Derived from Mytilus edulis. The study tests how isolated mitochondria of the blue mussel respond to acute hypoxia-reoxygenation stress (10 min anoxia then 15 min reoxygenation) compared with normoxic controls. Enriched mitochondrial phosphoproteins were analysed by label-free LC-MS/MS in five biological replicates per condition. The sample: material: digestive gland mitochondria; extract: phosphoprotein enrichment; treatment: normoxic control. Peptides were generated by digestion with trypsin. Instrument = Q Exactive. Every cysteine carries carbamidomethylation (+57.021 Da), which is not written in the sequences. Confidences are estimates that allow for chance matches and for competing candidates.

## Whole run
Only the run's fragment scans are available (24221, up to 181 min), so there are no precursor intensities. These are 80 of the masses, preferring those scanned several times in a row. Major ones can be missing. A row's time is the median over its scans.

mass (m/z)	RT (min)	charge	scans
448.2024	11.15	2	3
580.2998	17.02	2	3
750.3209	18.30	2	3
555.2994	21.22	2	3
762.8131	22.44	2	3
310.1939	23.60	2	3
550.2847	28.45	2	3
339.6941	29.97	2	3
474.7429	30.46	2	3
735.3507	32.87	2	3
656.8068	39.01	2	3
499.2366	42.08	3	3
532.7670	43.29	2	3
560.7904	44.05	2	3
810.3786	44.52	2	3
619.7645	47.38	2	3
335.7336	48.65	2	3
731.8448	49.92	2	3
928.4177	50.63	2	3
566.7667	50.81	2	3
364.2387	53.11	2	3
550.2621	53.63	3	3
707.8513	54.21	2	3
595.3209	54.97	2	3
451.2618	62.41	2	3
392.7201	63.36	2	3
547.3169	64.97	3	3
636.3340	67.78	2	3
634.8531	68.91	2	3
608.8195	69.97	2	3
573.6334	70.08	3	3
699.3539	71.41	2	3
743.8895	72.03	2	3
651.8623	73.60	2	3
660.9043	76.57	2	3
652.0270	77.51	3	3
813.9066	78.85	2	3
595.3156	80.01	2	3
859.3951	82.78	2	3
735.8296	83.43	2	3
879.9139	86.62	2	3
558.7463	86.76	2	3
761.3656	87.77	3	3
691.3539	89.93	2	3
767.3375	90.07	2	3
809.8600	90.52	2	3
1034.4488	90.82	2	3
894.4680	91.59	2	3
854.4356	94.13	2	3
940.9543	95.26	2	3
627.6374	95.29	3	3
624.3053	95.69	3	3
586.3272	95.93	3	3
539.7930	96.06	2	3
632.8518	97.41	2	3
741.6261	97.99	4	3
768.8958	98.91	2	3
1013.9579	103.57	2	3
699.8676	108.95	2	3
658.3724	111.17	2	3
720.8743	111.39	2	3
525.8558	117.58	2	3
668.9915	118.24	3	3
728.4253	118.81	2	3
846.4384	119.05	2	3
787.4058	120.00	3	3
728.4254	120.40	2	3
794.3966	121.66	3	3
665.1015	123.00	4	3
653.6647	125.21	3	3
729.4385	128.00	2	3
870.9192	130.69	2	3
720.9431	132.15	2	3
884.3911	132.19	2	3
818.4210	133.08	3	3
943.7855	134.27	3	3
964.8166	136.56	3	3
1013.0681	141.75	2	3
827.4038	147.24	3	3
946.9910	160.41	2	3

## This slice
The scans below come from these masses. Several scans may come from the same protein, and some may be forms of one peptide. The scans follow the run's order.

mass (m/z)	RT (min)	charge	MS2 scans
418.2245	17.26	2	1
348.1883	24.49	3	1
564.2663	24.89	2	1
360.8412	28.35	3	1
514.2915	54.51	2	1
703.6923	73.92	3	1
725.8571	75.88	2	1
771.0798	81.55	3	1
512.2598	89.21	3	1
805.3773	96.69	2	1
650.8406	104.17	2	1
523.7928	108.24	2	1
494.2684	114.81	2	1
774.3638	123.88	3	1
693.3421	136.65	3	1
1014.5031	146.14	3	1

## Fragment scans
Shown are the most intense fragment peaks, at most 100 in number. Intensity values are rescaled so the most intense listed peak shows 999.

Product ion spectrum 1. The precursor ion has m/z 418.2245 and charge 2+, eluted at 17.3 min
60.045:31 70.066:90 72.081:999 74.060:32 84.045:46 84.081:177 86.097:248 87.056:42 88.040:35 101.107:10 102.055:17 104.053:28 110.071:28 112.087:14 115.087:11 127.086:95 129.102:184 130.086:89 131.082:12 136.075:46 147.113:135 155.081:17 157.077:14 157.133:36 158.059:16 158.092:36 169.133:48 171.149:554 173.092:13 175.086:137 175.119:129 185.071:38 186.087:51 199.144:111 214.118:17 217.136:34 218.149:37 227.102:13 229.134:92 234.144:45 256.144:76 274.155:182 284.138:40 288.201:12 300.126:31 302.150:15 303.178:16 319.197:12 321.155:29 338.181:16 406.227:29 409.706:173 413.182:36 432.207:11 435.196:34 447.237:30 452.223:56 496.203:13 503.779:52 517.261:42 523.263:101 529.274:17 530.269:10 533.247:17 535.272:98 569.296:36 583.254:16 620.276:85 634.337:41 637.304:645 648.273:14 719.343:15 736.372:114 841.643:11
What each peak is: {"imm(V)": 72.08, "imm(N)": 87.06, "imm(R-NH3)": 112.09, "imm(Y)": 136.08, "y1-NH3": 158.09, "a2": 171.15, "y1": 175.12, "internal NA": 186.09, "b2": 199.14, "internal VN": 214.12, "y2-NH3": 321.16, "y2": 338.18, "p-NH3²⁺": 409.71, "y3-NH3": 435.20, "y3": 452.22, "y4": 523.26, "y5-NH3": 620.28, "y5": 637.30, "y6-NH3": 719.34, "y6": 736.37}
Sequence: VVNANYR (secure)
Protein: Tim44-like domain-containing protein (MEDL_37127, A0A8S3SUG1)

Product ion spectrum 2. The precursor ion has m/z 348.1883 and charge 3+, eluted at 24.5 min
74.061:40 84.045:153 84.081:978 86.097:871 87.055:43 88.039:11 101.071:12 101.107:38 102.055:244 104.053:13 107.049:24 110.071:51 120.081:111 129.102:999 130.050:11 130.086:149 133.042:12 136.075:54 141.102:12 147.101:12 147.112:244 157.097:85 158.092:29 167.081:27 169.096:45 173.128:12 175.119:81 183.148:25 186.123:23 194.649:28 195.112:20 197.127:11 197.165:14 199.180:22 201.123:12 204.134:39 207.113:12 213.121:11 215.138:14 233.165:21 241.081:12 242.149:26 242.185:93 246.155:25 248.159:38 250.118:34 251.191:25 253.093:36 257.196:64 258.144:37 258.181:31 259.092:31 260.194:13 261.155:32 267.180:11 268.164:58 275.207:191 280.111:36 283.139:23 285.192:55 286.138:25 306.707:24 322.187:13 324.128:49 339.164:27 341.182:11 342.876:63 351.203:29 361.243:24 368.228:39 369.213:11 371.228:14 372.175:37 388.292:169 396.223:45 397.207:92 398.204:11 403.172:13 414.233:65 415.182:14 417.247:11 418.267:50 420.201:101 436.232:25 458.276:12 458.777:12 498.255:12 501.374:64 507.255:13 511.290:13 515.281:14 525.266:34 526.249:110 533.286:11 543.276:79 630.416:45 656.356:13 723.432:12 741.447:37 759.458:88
What each peak is: no assignments
Sequence: no confident match

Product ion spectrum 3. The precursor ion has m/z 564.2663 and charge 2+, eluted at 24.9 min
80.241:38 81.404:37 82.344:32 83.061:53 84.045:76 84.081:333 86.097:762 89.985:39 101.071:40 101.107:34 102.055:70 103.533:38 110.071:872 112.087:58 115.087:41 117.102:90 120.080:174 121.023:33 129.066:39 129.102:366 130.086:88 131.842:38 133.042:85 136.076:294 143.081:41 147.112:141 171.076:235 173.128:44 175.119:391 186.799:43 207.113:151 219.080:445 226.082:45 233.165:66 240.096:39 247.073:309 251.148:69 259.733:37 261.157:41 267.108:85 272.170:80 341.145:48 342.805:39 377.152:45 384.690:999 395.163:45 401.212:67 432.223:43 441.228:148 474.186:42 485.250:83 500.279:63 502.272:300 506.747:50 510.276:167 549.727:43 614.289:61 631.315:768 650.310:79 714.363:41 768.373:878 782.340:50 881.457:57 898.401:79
What each peak is: {"imm(E-H2O)": 84.05, "imm(L/I)": 86.10, "imm(Q)": 101.07, "imm(E)": 102.06, "imm(H)": 110.07, "imm(R-NH3)": 112.09, "y1": 175.12, "a2": 219.08, "b2": 247.07, "internal IH": 251.15, "internal HE": 267.11, "internal HEQ-H2O": 377.15, "y6²⁺": 384.69, "internal HEQ": 395.16, "y7-H2O²⁺": 432.22, "y7²⁺": 441.23, "y4-NH3": 485.25, "y4": 502.27, "y8²⁺": 506.75, "y5-NH3": 614.29, "y5": 631.32, "y6": 768.37, "y7": 881.46}
Sequence: DMIHEQQAR (secure)
Protein: GRB2 (MEDL_57883, A0A8S3UXG3)

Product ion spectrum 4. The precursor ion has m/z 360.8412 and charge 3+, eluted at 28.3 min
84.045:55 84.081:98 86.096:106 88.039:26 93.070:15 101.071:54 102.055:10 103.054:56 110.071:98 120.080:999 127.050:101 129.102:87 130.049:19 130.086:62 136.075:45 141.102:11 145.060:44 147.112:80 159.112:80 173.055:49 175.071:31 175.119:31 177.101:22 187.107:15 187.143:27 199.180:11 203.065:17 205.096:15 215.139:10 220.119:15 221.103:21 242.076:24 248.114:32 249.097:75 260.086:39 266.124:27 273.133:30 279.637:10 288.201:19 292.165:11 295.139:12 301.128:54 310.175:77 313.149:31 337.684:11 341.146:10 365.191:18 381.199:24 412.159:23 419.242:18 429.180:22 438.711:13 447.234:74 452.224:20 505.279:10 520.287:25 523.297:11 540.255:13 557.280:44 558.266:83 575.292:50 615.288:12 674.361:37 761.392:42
What each peak is: {"imm(Q-NH3)": 84.05, "imm(K-NH3)": 84.08, "imm(D)": 88.04, "imm(Q)": 101.07, "imm(H)": 110.07, "imm(F)": 120.08, "y1-H2O": 129.10, "y1-NH3": 130.09, "imm(Y)": 136.08, "internal GD-CO": 145.06, "y1": 147.11, "internal SV-CO": 159.11, "internal GD": 173.06, "internal DS-CO": 175.07, "a2": 177.10, "internal SV": 187.11, "internal DS": 203.07, "b2": 205.10, "internal GDS-H2O": 242.08, "internal GDS": 260.09, "internal QH": 266.12, "internal HY-CO": 273.13, "y4-NH3²⁺": 279.64, "y2-H2O": 292.17, "internal HY": 301.13, "y2": 310.18, "y5²⁺": 337.68, "internal VQH": 365.19, "y6²⁺": 381.20, "y7²⁺": 438.71, "y3": 447.23, "internal SVQH": 452.22, "y4-H2O": 557.28, "y4-NH3": 558.27, "y4": 575.29, "y5": 674.36, "y6": 761.39}
Sequence: FGDSVQHYK (secure)
Protein: GRB2 (MEDL_57883, A0A8S3UXG3)

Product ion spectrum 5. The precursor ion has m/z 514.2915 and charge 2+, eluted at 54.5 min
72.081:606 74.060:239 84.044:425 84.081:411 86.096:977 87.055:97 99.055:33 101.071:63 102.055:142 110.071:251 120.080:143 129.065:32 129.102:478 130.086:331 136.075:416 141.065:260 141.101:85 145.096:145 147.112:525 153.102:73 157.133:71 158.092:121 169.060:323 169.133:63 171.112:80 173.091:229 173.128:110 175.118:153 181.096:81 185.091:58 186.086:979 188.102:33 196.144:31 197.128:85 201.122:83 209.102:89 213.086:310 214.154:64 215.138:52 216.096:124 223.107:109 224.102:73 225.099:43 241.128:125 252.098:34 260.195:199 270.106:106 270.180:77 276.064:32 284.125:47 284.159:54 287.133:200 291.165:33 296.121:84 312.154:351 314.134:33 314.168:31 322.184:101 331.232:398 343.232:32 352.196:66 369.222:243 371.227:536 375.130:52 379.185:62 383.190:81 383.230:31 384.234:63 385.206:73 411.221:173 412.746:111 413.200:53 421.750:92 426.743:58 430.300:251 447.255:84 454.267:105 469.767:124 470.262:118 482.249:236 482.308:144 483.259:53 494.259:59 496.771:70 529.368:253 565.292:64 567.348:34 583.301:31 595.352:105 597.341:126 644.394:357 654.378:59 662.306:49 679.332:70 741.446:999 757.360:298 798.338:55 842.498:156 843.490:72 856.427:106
What each peak is: {"imm(V)": 72.08, "imm(T)": 74.06, "imm(K-NH3)": 84.08, "imm(L/I)": 86.10, "imm(N)": 87.06, "y1-H2O": 129.10, "y1-NH3": 130.09, "y1": 147.11, "a2": 158.09, "b2-NH3": 169.06, "internal VA": 171.11, "internal PD-CO": 185.09, "b2": 186.09, "internal NT-CO": 188.10, "internal PD": 213.09, "internal NT": 216.10, "y2": 260.20, "b3-NH3": 270.11, "internal VVA": 270.18, "b3": 287.13, "internal TPD-H2O": 296.12, "internal PDV": 312.15, "internal TPD": 314.13, "internal DVV": 314.17, "y3": 331.23, "y7²⁺": 371.23, "internal DVVA": 385.21, "internal PDVV": 411.22, "y8-H2O²⁺": 412.75, "internal TPDV": 413.20, "y8²⁺": 421.75, "y4": 430.30, "y9-H2O²⁺": 469.77, "y9-NH3²⁺": 470.26, "y5": 529.37, "y6": 644.39, "b7-H2O": 679.33, "y7": 741.45, "y8": 842.50}
Sequence: ANTPDVVALK (secure)
Protein: Cytochrome c oxidase subunit 4 (MEDL_21120, A0A8S3RP45)

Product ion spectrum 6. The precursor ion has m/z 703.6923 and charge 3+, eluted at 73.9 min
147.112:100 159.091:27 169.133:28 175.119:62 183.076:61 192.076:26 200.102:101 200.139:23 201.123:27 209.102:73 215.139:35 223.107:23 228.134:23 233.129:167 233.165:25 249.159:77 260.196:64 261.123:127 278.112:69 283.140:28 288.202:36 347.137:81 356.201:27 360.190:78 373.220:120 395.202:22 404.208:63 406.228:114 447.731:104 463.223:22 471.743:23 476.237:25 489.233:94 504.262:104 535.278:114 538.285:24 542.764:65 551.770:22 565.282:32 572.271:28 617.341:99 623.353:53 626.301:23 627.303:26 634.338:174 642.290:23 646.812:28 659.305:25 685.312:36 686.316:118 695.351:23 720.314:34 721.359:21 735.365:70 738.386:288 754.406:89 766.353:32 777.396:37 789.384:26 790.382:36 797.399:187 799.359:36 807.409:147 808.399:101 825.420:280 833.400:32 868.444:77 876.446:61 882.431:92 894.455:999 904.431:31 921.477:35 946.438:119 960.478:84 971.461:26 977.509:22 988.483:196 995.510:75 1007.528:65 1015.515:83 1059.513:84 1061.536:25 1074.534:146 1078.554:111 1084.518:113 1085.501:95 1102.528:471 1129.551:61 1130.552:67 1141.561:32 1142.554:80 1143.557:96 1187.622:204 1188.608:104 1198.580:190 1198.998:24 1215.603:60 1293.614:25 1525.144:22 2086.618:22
What each peak is: {"y1": 147.11, "b2-NH3": 183.08, "b2": 200.10, "y2-H2O": 200.14, "y2-NH3": 201.12, "internal NI": 228.13, "internal PY-CO": 233.13, "internal PY": 261.12, "internal YN": 278.11, "b3": 356.20, "internal PYV": 360.19, "b8-H2O²⁺": 404.21, "y4": 406.23, "y8²⁺": 447.73, "internal PYVE": 489.23, "y5": 535.28, "b10-H2O²⁺": 542.76, "b10²⁺": 551.77, "b6": 623.35, "y6": 634.34, "b7-NH3": 721.36, "b7": 738.39, "y7": 797.40, "b8-H2O": 807.41, "b8-NH3": 808.40, "b8": 825.42, "y8-H2O": 876.45, "y8": 894.46, "b9-NH3": 971.46, "b9": 988.48, "y9": 1007.53, "a10": 1074.53, "b10-H2O": 1084.52, "b10-NH3": 1085.50, "b10": 1102.53, "b11-NH3": 1198.58, "b11": 1215.60}
Sequence: QARPVADSYNIPYVETSAK (secure)
Protein: small monomeric GTPase (MEDL_38439, A0A8S3T476)

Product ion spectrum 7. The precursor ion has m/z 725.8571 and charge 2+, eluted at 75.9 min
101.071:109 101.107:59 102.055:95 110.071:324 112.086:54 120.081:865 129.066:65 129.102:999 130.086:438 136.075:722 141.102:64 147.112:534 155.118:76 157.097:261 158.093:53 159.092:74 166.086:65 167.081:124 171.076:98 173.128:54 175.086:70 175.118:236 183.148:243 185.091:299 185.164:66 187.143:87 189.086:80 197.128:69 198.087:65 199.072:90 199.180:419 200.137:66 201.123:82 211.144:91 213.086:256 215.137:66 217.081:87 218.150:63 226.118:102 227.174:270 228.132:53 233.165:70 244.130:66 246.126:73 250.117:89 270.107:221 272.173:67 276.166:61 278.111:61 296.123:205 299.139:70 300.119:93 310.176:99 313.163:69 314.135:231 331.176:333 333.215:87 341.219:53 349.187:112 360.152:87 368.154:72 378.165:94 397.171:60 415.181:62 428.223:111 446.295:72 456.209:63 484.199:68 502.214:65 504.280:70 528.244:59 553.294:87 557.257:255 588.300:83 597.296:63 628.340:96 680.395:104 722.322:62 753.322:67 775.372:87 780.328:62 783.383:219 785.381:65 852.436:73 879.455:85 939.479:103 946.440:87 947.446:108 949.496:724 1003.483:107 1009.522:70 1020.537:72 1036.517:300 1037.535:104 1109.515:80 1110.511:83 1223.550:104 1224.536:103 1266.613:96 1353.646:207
What each peak is: {"imm(K)": 101.11, "imm(E)": 102.06, "imm(F)": 120.08, "y1-H2O": 129.10, "y1-NH3": 130.09, "y1": 147.11, "a2": 157.10, "b2-H2O": 167.08, "b2": 185.09, "internal PGD": 270.11, "b3-H2O": 296.12, "b3": 314.14, "y3": 333.22, "b4-H2O": 397.17, "b4": 415.18, "y4": 446.30, "b5-H2O": 484.20, "b5": 502.21, "y6": 680.40, "y8": 852.44, "y9": 949.50, "y10": 1036.52, "y12": 1266.61, "y13": 1353.65}
Sequence: PSETSPGDFSISVK (secure)
Protein: GRB2 (MEDL_57883, A0A8S3UXG3)

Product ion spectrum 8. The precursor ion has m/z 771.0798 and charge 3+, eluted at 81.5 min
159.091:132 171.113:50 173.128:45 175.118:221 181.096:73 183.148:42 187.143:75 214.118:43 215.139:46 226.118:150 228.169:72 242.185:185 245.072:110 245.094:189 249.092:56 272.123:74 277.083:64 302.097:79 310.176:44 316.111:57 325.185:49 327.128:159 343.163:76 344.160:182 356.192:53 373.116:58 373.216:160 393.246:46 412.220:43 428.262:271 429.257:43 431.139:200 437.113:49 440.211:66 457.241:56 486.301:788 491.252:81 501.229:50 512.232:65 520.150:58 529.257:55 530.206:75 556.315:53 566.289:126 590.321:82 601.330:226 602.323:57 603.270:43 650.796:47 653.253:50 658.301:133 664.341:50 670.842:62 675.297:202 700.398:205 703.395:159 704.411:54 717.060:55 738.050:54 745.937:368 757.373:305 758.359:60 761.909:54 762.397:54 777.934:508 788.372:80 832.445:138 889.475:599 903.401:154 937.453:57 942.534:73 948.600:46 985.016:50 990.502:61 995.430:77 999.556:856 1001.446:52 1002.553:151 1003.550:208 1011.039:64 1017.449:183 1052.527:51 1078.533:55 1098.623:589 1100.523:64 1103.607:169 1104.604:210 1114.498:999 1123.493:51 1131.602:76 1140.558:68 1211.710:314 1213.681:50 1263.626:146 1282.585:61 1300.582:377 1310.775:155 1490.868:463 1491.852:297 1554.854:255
What each peak is: {"y1": 175.12, "b2": 228.17, "internal DAD": 302.10, "internal ADE": 316.11, "b3-H2O": 325.19, "internal VPM[Oxidation]": 344.16, "y3-NH3": 356.19, "y3": 373.22, "internal DADE": 431.14, "internal NKVD": 457.24, "y4": 486.30, "b9²⁺": 501.23, "b5-NH3": 512.23, "b5": 529.26, "internal PM[Oxidation]VLV": 556.32, "y5": 601.33, "b6": 658.30, "y6": 700.40, "y14-CH4SO²⁺": 745.94, "b7": 757.37, "y14²⁺": 777.93, "b9-CH4SO": 937.45, "y8": 942.53, "y18²⁺": 985.02, "y9": 999.56, "b9": 1001.45, "y10": 1098.62, "b10": 1100.52, "y11": 1211.71, "y12": 1310.78, "y14-CH4SO": 1490.87, "y14": 1554.85}
Sequence: VKDADEVPM[Oxidation]VLVGNKVDLPTR (secure)
Protein: small monomeric GTPase (MEDL_38439, A0A8S3T476)

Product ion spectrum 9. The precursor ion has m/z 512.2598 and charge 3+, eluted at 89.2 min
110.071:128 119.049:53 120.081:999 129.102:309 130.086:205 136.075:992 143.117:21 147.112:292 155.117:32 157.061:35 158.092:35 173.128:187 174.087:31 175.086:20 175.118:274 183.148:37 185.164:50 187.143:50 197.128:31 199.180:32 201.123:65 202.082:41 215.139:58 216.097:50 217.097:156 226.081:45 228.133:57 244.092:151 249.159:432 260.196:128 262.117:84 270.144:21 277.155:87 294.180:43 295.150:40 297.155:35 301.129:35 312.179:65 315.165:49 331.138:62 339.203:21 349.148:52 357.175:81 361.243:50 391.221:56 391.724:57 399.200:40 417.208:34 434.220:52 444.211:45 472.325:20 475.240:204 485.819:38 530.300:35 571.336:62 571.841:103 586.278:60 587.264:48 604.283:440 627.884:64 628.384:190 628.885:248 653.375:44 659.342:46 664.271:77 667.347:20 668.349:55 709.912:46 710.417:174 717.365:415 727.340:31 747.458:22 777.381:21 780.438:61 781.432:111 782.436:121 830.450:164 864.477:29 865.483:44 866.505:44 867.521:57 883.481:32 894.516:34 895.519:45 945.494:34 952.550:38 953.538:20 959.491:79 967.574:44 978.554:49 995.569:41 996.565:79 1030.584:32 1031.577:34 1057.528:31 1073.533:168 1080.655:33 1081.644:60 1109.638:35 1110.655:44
What each peak is: {"imm(H)": 110.07, "imm(F)": 120.08, "imm(Y)": 136.08, "y1-NH3": 158.09, "internal SI-CO": 173.13, "internal NS-CO": 174.09, "y1": 175.12, "internal SI": 201.12, "internal NS": 202.08, "internal NE-CO": 216.10, "internal NE-H2O": 226.08, "internal IN": 228.13, "internal NE": 244.09, "b2": 262.12, "y2-NH3": 295.15, "internal NSI-H2O": 297.16, "internal YH": 301.13, "y2": 312.18, "internal NSI": 315.17, "b3-H2O": 331.14, "b3": 349.15, "internal INE": 357.18, "y3": 475.24, "y4": 604.28, "y5": 717.37, "y6": 830.45, "y7": 959.49, "y8": 1073.53}
Sequence: FNSINELIEYHR (secure)
Protein: GRB2 (MEDL_57883, A0A8S3UXG3)

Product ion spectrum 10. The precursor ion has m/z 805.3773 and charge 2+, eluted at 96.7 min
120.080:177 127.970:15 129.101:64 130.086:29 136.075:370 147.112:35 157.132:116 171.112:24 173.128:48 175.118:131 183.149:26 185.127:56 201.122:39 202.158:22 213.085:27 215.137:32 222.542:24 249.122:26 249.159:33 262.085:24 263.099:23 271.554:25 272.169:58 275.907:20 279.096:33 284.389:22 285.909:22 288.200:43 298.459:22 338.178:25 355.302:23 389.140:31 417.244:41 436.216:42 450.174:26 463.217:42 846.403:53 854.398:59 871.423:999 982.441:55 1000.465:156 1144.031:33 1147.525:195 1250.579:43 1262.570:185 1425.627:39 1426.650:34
What each peak is: {"imm(F)": 120.08, "imm(Y)": 136.08, "a2": 157.13, "y1": 175.12, "b2": 185.13, "internal DF": 263.10, "internal YD": 279.10, "y2": 288.20, "y3": 417.24, "y8²⁺": 436.22, "b4": 463.22, "y8-NH3": 854.40, "y8": 871.42, "y9": 1000.47, "y10": 1147.53, "y11": 1262.57, "y12": 1425.63}
Sequence: ALYDFEPGNADEIR (secure)
Protein: GRB2 (MEDL_57883, A0A8S3UXG3)

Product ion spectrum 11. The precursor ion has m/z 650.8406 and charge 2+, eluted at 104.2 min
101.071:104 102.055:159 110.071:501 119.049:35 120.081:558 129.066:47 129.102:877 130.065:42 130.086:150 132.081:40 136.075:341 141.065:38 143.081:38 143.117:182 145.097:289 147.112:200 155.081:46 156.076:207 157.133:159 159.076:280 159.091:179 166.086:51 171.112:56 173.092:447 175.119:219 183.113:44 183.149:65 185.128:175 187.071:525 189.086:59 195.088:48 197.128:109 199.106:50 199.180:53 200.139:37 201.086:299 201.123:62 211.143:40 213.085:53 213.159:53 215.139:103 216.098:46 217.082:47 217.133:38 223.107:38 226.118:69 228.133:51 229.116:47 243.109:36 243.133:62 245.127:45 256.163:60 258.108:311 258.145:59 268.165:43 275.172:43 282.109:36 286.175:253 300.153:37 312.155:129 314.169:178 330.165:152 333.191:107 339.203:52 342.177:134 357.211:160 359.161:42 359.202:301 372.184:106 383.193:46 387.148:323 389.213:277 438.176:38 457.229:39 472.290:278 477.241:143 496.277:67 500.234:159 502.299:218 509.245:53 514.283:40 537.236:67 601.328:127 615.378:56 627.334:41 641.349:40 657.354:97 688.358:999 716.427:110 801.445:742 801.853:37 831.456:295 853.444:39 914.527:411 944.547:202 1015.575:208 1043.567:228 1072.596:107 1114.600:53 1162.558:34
What each peak is: {"imm(E)": 102.06, "a2": 159.08, "y1": 175.12, "b2": 187.07, "y2-NH3": 245.13, "b3": 258.11, "internal ISE-H2O": 312.16, "internal AEL": 314.17, "internal ISE": 330.17, "y3-NH3": 342.18, "y3": 359.20, "b4": 387.15, "y4": 472.29, "b5": 500.23, "y5": 601.33, "y6": 688.36, "y7": 801.45, "y8": 914.53, "y9": 1043.57, "y10": 1114.60}
Sequence: DAAELISELPSR (secure)
Protein: Uncharacterized protein (MEDL_11581, A0A8S3QNY8)
Apparently also in the isolation window: TAIAIDTIINQK/2 at m/z 650.88, with y1 147.11, b2 173.09, y2 275.17, b3 286.18, b4 357.21, y3 389.21, y4 502.30, y5 615.38, y6 716.43, y7 831.46, y9 1015.58

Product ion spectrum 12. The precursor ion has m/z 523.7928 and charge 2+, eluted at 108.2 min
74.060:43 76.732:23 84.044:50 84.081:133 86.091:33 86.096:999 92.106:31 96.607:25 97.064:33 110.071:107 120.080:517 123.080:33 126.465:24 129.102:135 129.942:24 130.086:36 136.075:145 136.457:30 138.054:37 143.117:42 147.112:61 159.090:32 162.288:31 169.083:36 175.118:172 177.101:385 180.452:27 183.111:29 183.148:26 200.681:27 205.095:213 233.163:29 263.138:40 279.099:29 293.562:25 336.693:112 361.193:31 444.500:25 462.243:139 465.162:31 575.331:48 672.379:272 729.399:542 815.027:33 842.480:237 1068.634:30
What each peak is: {"imm(T)": 74.06, "imm(L/I)": 86.10, "imm(F)": 120.08, "imm(W)": 159.09, "y1": 175.12, "a2": 177.10, "b2": 205.10, "y5²⁺": 336.69, "y2": 361.19, "y3": 462.24, "y4": 575.33, "y5": 672.38, "y6": 729.40, "y7": 842.48}
Sequence: GFLGPLTWR (secure)
Protein: phosphatidylserine decarboxylase (MEDL_65859, A0A8S3V9Y8)

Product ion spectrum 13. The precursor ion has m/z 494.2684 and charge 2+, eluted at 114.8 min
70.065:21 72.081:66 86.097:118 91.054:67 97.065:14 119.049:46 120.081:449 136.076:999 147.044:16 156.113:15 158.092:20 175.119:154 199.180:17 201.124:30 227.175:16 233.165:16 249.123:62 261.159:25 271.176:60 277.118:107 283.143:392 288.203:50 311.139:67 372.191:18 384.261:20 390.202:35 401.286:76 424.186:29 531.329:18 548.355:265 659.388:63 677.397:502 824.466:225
What each peak is: {"imm(L/I)": 86.10, "imm(F)": 120.08, "imm(Y)": 136.08, "y1-NH3": 158.09, "y1": 175.12, "internal LI-CO": 199.18, "internal LI": 227.18, "internal FL-CO": 233.17, "internal FE-CO": 249.12, "internal FL": 261.16, "y2-NH3": 271.18, "internal FE": 277.12, "a2": 283.14, "y2": 288.20, "b2": 311.14, "internal EFL-H2O": 372.19, "y3-NH3": 384.26, "internal EFL": 390.20, "y3": 401.29, "internal FEF": 424.19, "y4-NH3": 531.33, "y4": 548.36, "y5-H2O": 659.39, "y5": 677.40, "y6": 824.47}
Sequence: YFEFLIR (secure)
Protein: Tim44-like domain-containing protein (MEDL_37127, A0A8S3SUG1)

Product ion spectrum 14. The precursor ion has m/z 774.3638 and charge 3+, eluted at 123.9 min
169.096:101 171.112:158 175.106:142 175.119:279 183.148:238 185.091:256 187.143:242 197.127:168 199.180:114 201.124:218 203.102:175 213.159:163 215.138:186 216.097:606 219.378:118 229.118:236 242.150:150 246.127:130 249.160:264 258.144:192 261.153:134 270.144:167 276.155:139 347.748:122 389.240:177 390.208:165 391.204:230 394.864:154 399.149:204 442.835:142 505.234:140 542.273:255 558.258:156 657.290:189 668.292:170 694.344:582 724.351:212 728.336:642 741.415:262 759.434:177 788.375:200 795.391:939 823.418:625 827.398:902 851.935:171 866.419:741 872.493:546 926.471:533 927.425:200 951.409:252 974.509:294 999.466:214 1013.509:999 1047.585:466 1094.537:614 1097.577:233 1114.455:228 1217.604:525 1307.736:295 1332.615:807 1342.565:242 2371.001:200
What each peak is: {"a2": 175.11, "b2-H2O": 185.09, "b2": 203.10, "y2-H2O": 258.14, "y2": 276.16, "y3": 389.24, "y6": 694.34, "b12²⁺": 728.34, "y7": 795.39, "y8": 866.42, "b8": 951.41, "y10": 1094.54, "b9": 1114.46, "b11": 1342.57}
Sequence: TTDEDKFNYLDLATSSMLEK (secure)
Protein: Eukaryotic translation initiation factor 3 subunit H (MEDL_46888, A0A8S3TZM4)

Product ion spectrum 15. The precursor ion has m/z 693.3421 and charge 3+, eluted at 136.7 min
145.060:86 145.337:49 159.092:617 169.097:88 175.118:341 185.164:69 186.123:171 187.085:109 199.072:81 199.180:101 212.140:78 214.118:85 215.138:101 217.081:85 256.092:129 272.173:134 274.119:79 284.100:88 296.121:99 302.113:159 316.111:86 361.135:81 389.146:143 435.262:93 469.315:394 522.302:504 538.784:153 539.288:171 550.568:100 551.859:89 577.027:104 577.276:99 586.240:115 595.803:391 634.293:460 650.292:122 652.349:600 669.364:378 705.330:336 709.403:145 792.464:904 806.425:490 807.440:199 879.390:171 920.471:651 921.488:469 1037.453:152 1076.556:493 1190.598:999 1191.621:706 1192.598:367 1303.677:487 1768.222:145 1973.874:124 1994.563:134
What each peak is: {"b2": 145.06, "imm(W)": 159.09, "y1": 175.12, "internal VN-CO": 186.12, "internal SE-H2O": 199.07, "internal VN": 214.12, "internal SE": 217.08, "b3-H2O": 256.09, "internal DW-CO": 274.12, "internal DW": 302.11, "b4": 361.14, "internal SDW": 389.15, "y3": 435.26, "y4": 522.30, "y9²⁺": 538.78, "y9²⁺+i": 539.29, "y10²⁺": 595.80, "y11²⁺": 652.35, "y5": 669.36, "b13²⁺": 705.33, "y6": 806.43, "y7": 920.47, "y9": 1076.56, "y10": 1190.60, "y11": 1303.68}
Sequence: GSESDWIINGVNHFSIFR (secure)
Protein: Tim44-like domain-containing protein (MEDL_37127, A0A8S3SUG1)

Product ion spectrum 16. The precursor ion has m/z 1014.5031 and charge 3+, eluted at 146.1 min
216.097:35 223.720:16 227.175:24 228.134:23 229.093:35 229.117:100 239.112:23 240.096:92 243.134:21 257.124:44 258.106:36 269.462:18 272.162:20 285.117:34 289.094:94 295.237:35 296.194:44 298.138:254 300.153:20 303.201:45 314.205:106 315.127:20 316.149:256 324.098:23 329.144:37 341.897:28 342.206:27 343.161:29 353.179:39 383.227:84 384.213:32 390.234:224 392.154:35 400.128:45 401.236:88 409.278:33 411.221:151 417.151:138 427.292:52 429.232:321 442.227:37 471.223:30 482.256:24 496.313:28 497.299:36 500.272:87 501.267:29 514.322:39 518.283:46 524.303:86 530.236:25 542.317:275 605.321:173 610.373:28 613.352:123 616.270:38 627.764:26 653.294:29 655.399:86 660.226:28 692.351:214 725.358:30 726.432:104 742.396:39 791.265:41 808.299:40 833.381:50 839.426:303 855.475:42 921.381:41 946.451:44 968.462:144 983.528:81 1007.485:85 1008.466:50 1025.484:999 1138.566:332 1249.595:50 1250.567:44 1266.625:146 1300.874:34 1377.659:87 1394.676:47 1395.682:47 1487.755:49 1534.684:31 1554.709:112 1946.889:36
What each peak is: {"internal SQ": 216.10, "internal LL": 227.18, "internal IN": 228.13, "internal NN": 229.09, "b2": 229.12, "internal EQ-H2O": 240.10, "internal QQ": 257.12, "internal EQ": 258.11, "internal CQ": 289.09, "internal SLL-H2O": 296.19, "b3-H2O": 298.14, "internal IGE": 300.15, "y3": 303.20, "internal SLL": 314.21, "b3": 316.15, "internal YC": 324.10, "internal AEQ": 329.14, "y4": 390.23, "internal NNY": 392.15, "a4": 401.24, "b4-H2O": 411.22, "internal CQQ": 417.15, "internal SLLL": 427.29, "b4": 429.23, "internal LAEQ": 442.23, "y5-H2O": 500.27, "y5-NH3": 501.27, "a5": 514.32, "y5": 518.28, "b5-H2O": 524.30, "internal CQQI": 530.24, "b5": 542.32, "y6": 605.32, "b6": 655.40, "y7": 692.35, "b7": 726.43, "y8": 839.43, "b8": 855.48, "y9": 968.46, "b9": 983.53, "y10-H2O": 1007.49, "y10-NH3": 1008.47, "y10": 1025.48, "y11": 1138.57, "y12-NH3": 1249.60, "y12": 1266.63, "y13-NH3": 1377.66, "y13": 1394.68, "y13+i": 1395.68, "b13": 1487.76, "y14": 1554.71}
Sequence: LDSLLLAEQINNYCQQIGEFSSQSVGK (secure)
Protein: Eukaryotic translation initiation factor 3 subunit H (MEDL_46888, A0A8S3TZM4)

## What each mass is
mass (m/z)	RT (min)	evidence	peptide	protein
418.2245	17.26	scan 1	VVNANYR	Tim44-like domain-containing protein (A0A8S3SUG1)
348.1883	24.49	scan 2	unlabelled	-
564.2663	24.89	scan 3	DMIHEQQAR	GRB2 (A0A8S3UXG3)
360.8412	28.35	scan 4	FGDSVQHYK	GRB2 (A0A8S3UXG3)
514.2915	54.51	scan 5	ANTPDVVALK	Cytochrome c oxidase subunit 4 (A0A8S3RP45)
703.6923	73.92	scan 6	QARPVADSYNIPYVETSAK	small monomeric GTPase (A0A8S3T476)
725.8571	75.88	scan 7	PSETSPGDFSISVK	GRB2 (A0A8S3UXG3)
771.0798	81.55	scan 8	VKDADEVPM[Oxidation]VLVGNKVDLPTR	small monomeric GTPase (A0A8S3T476)
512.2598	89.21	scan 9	FNSINELIEYHR	GRB2 (A0A8S3UXG3)
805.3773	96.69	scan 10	ALYDFEPGNADEIR	GRB2 (A0A8S3UXG3)
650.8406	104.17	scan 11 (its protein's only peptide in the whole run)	DAAELISELPSR	Uncharacterized protein (A0A8S3QNY8) (rests on one peptide)
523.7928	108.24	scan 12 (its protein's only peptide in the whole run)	GFLGPLTWR	phosphatidylserine decarboxylase (A0A8S3V9Y8) (rests on one peptide)
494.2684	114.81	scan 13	YFEFLIR	Tim44-like domain-containing protein (A0A8S3SUG1)
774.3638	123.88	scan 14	TTDEDKFNYLDLATSSMLEK	Eukaryotic translation initiation factor 3 subunit H (A0A8S3TZM4)
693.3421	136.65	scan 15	GSESDWIINGVNHFSIFR	Tim44-like domain-containing protein (A0A8S3SUG1)
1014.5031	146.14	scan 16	LDSLLLAEQINNYCQQIGEFSSQSVGK	Eukaryotic translation initiation factor 3 subunit H (A0A8S3TZM4)

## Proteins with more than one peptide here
- Scans 1, 13 and 15: 3 peptides of Tim44-like domain-containing protein (MEDL_37127, A0A8S3SUG1). These scans cover residues 75-81, 210-216 and 224-241 of its 248 residues.
- Scans 3, 4, 7, 9 and 10: 5 peptides of GRB2 (MEDL_57883, A0A8S3UXG3). These scans cover residues 93-115, 131-142, 156-164 and 168-181 of its 218 residues.
- Scans 6 and 8: 2 peptides of small monomeric GTPase (MEDL_38439, A0A8S3T476). These scans cover residues 107-127 and 133-151 of its 188 residues.
- Scans 14 and 16: 2 peptides of Eukaryotic translation initiation factor 3 subunit H (MEDL_46888, A0A8S3TZM4). These scans cover residues 197-216 and 289-315 of its 329 residues.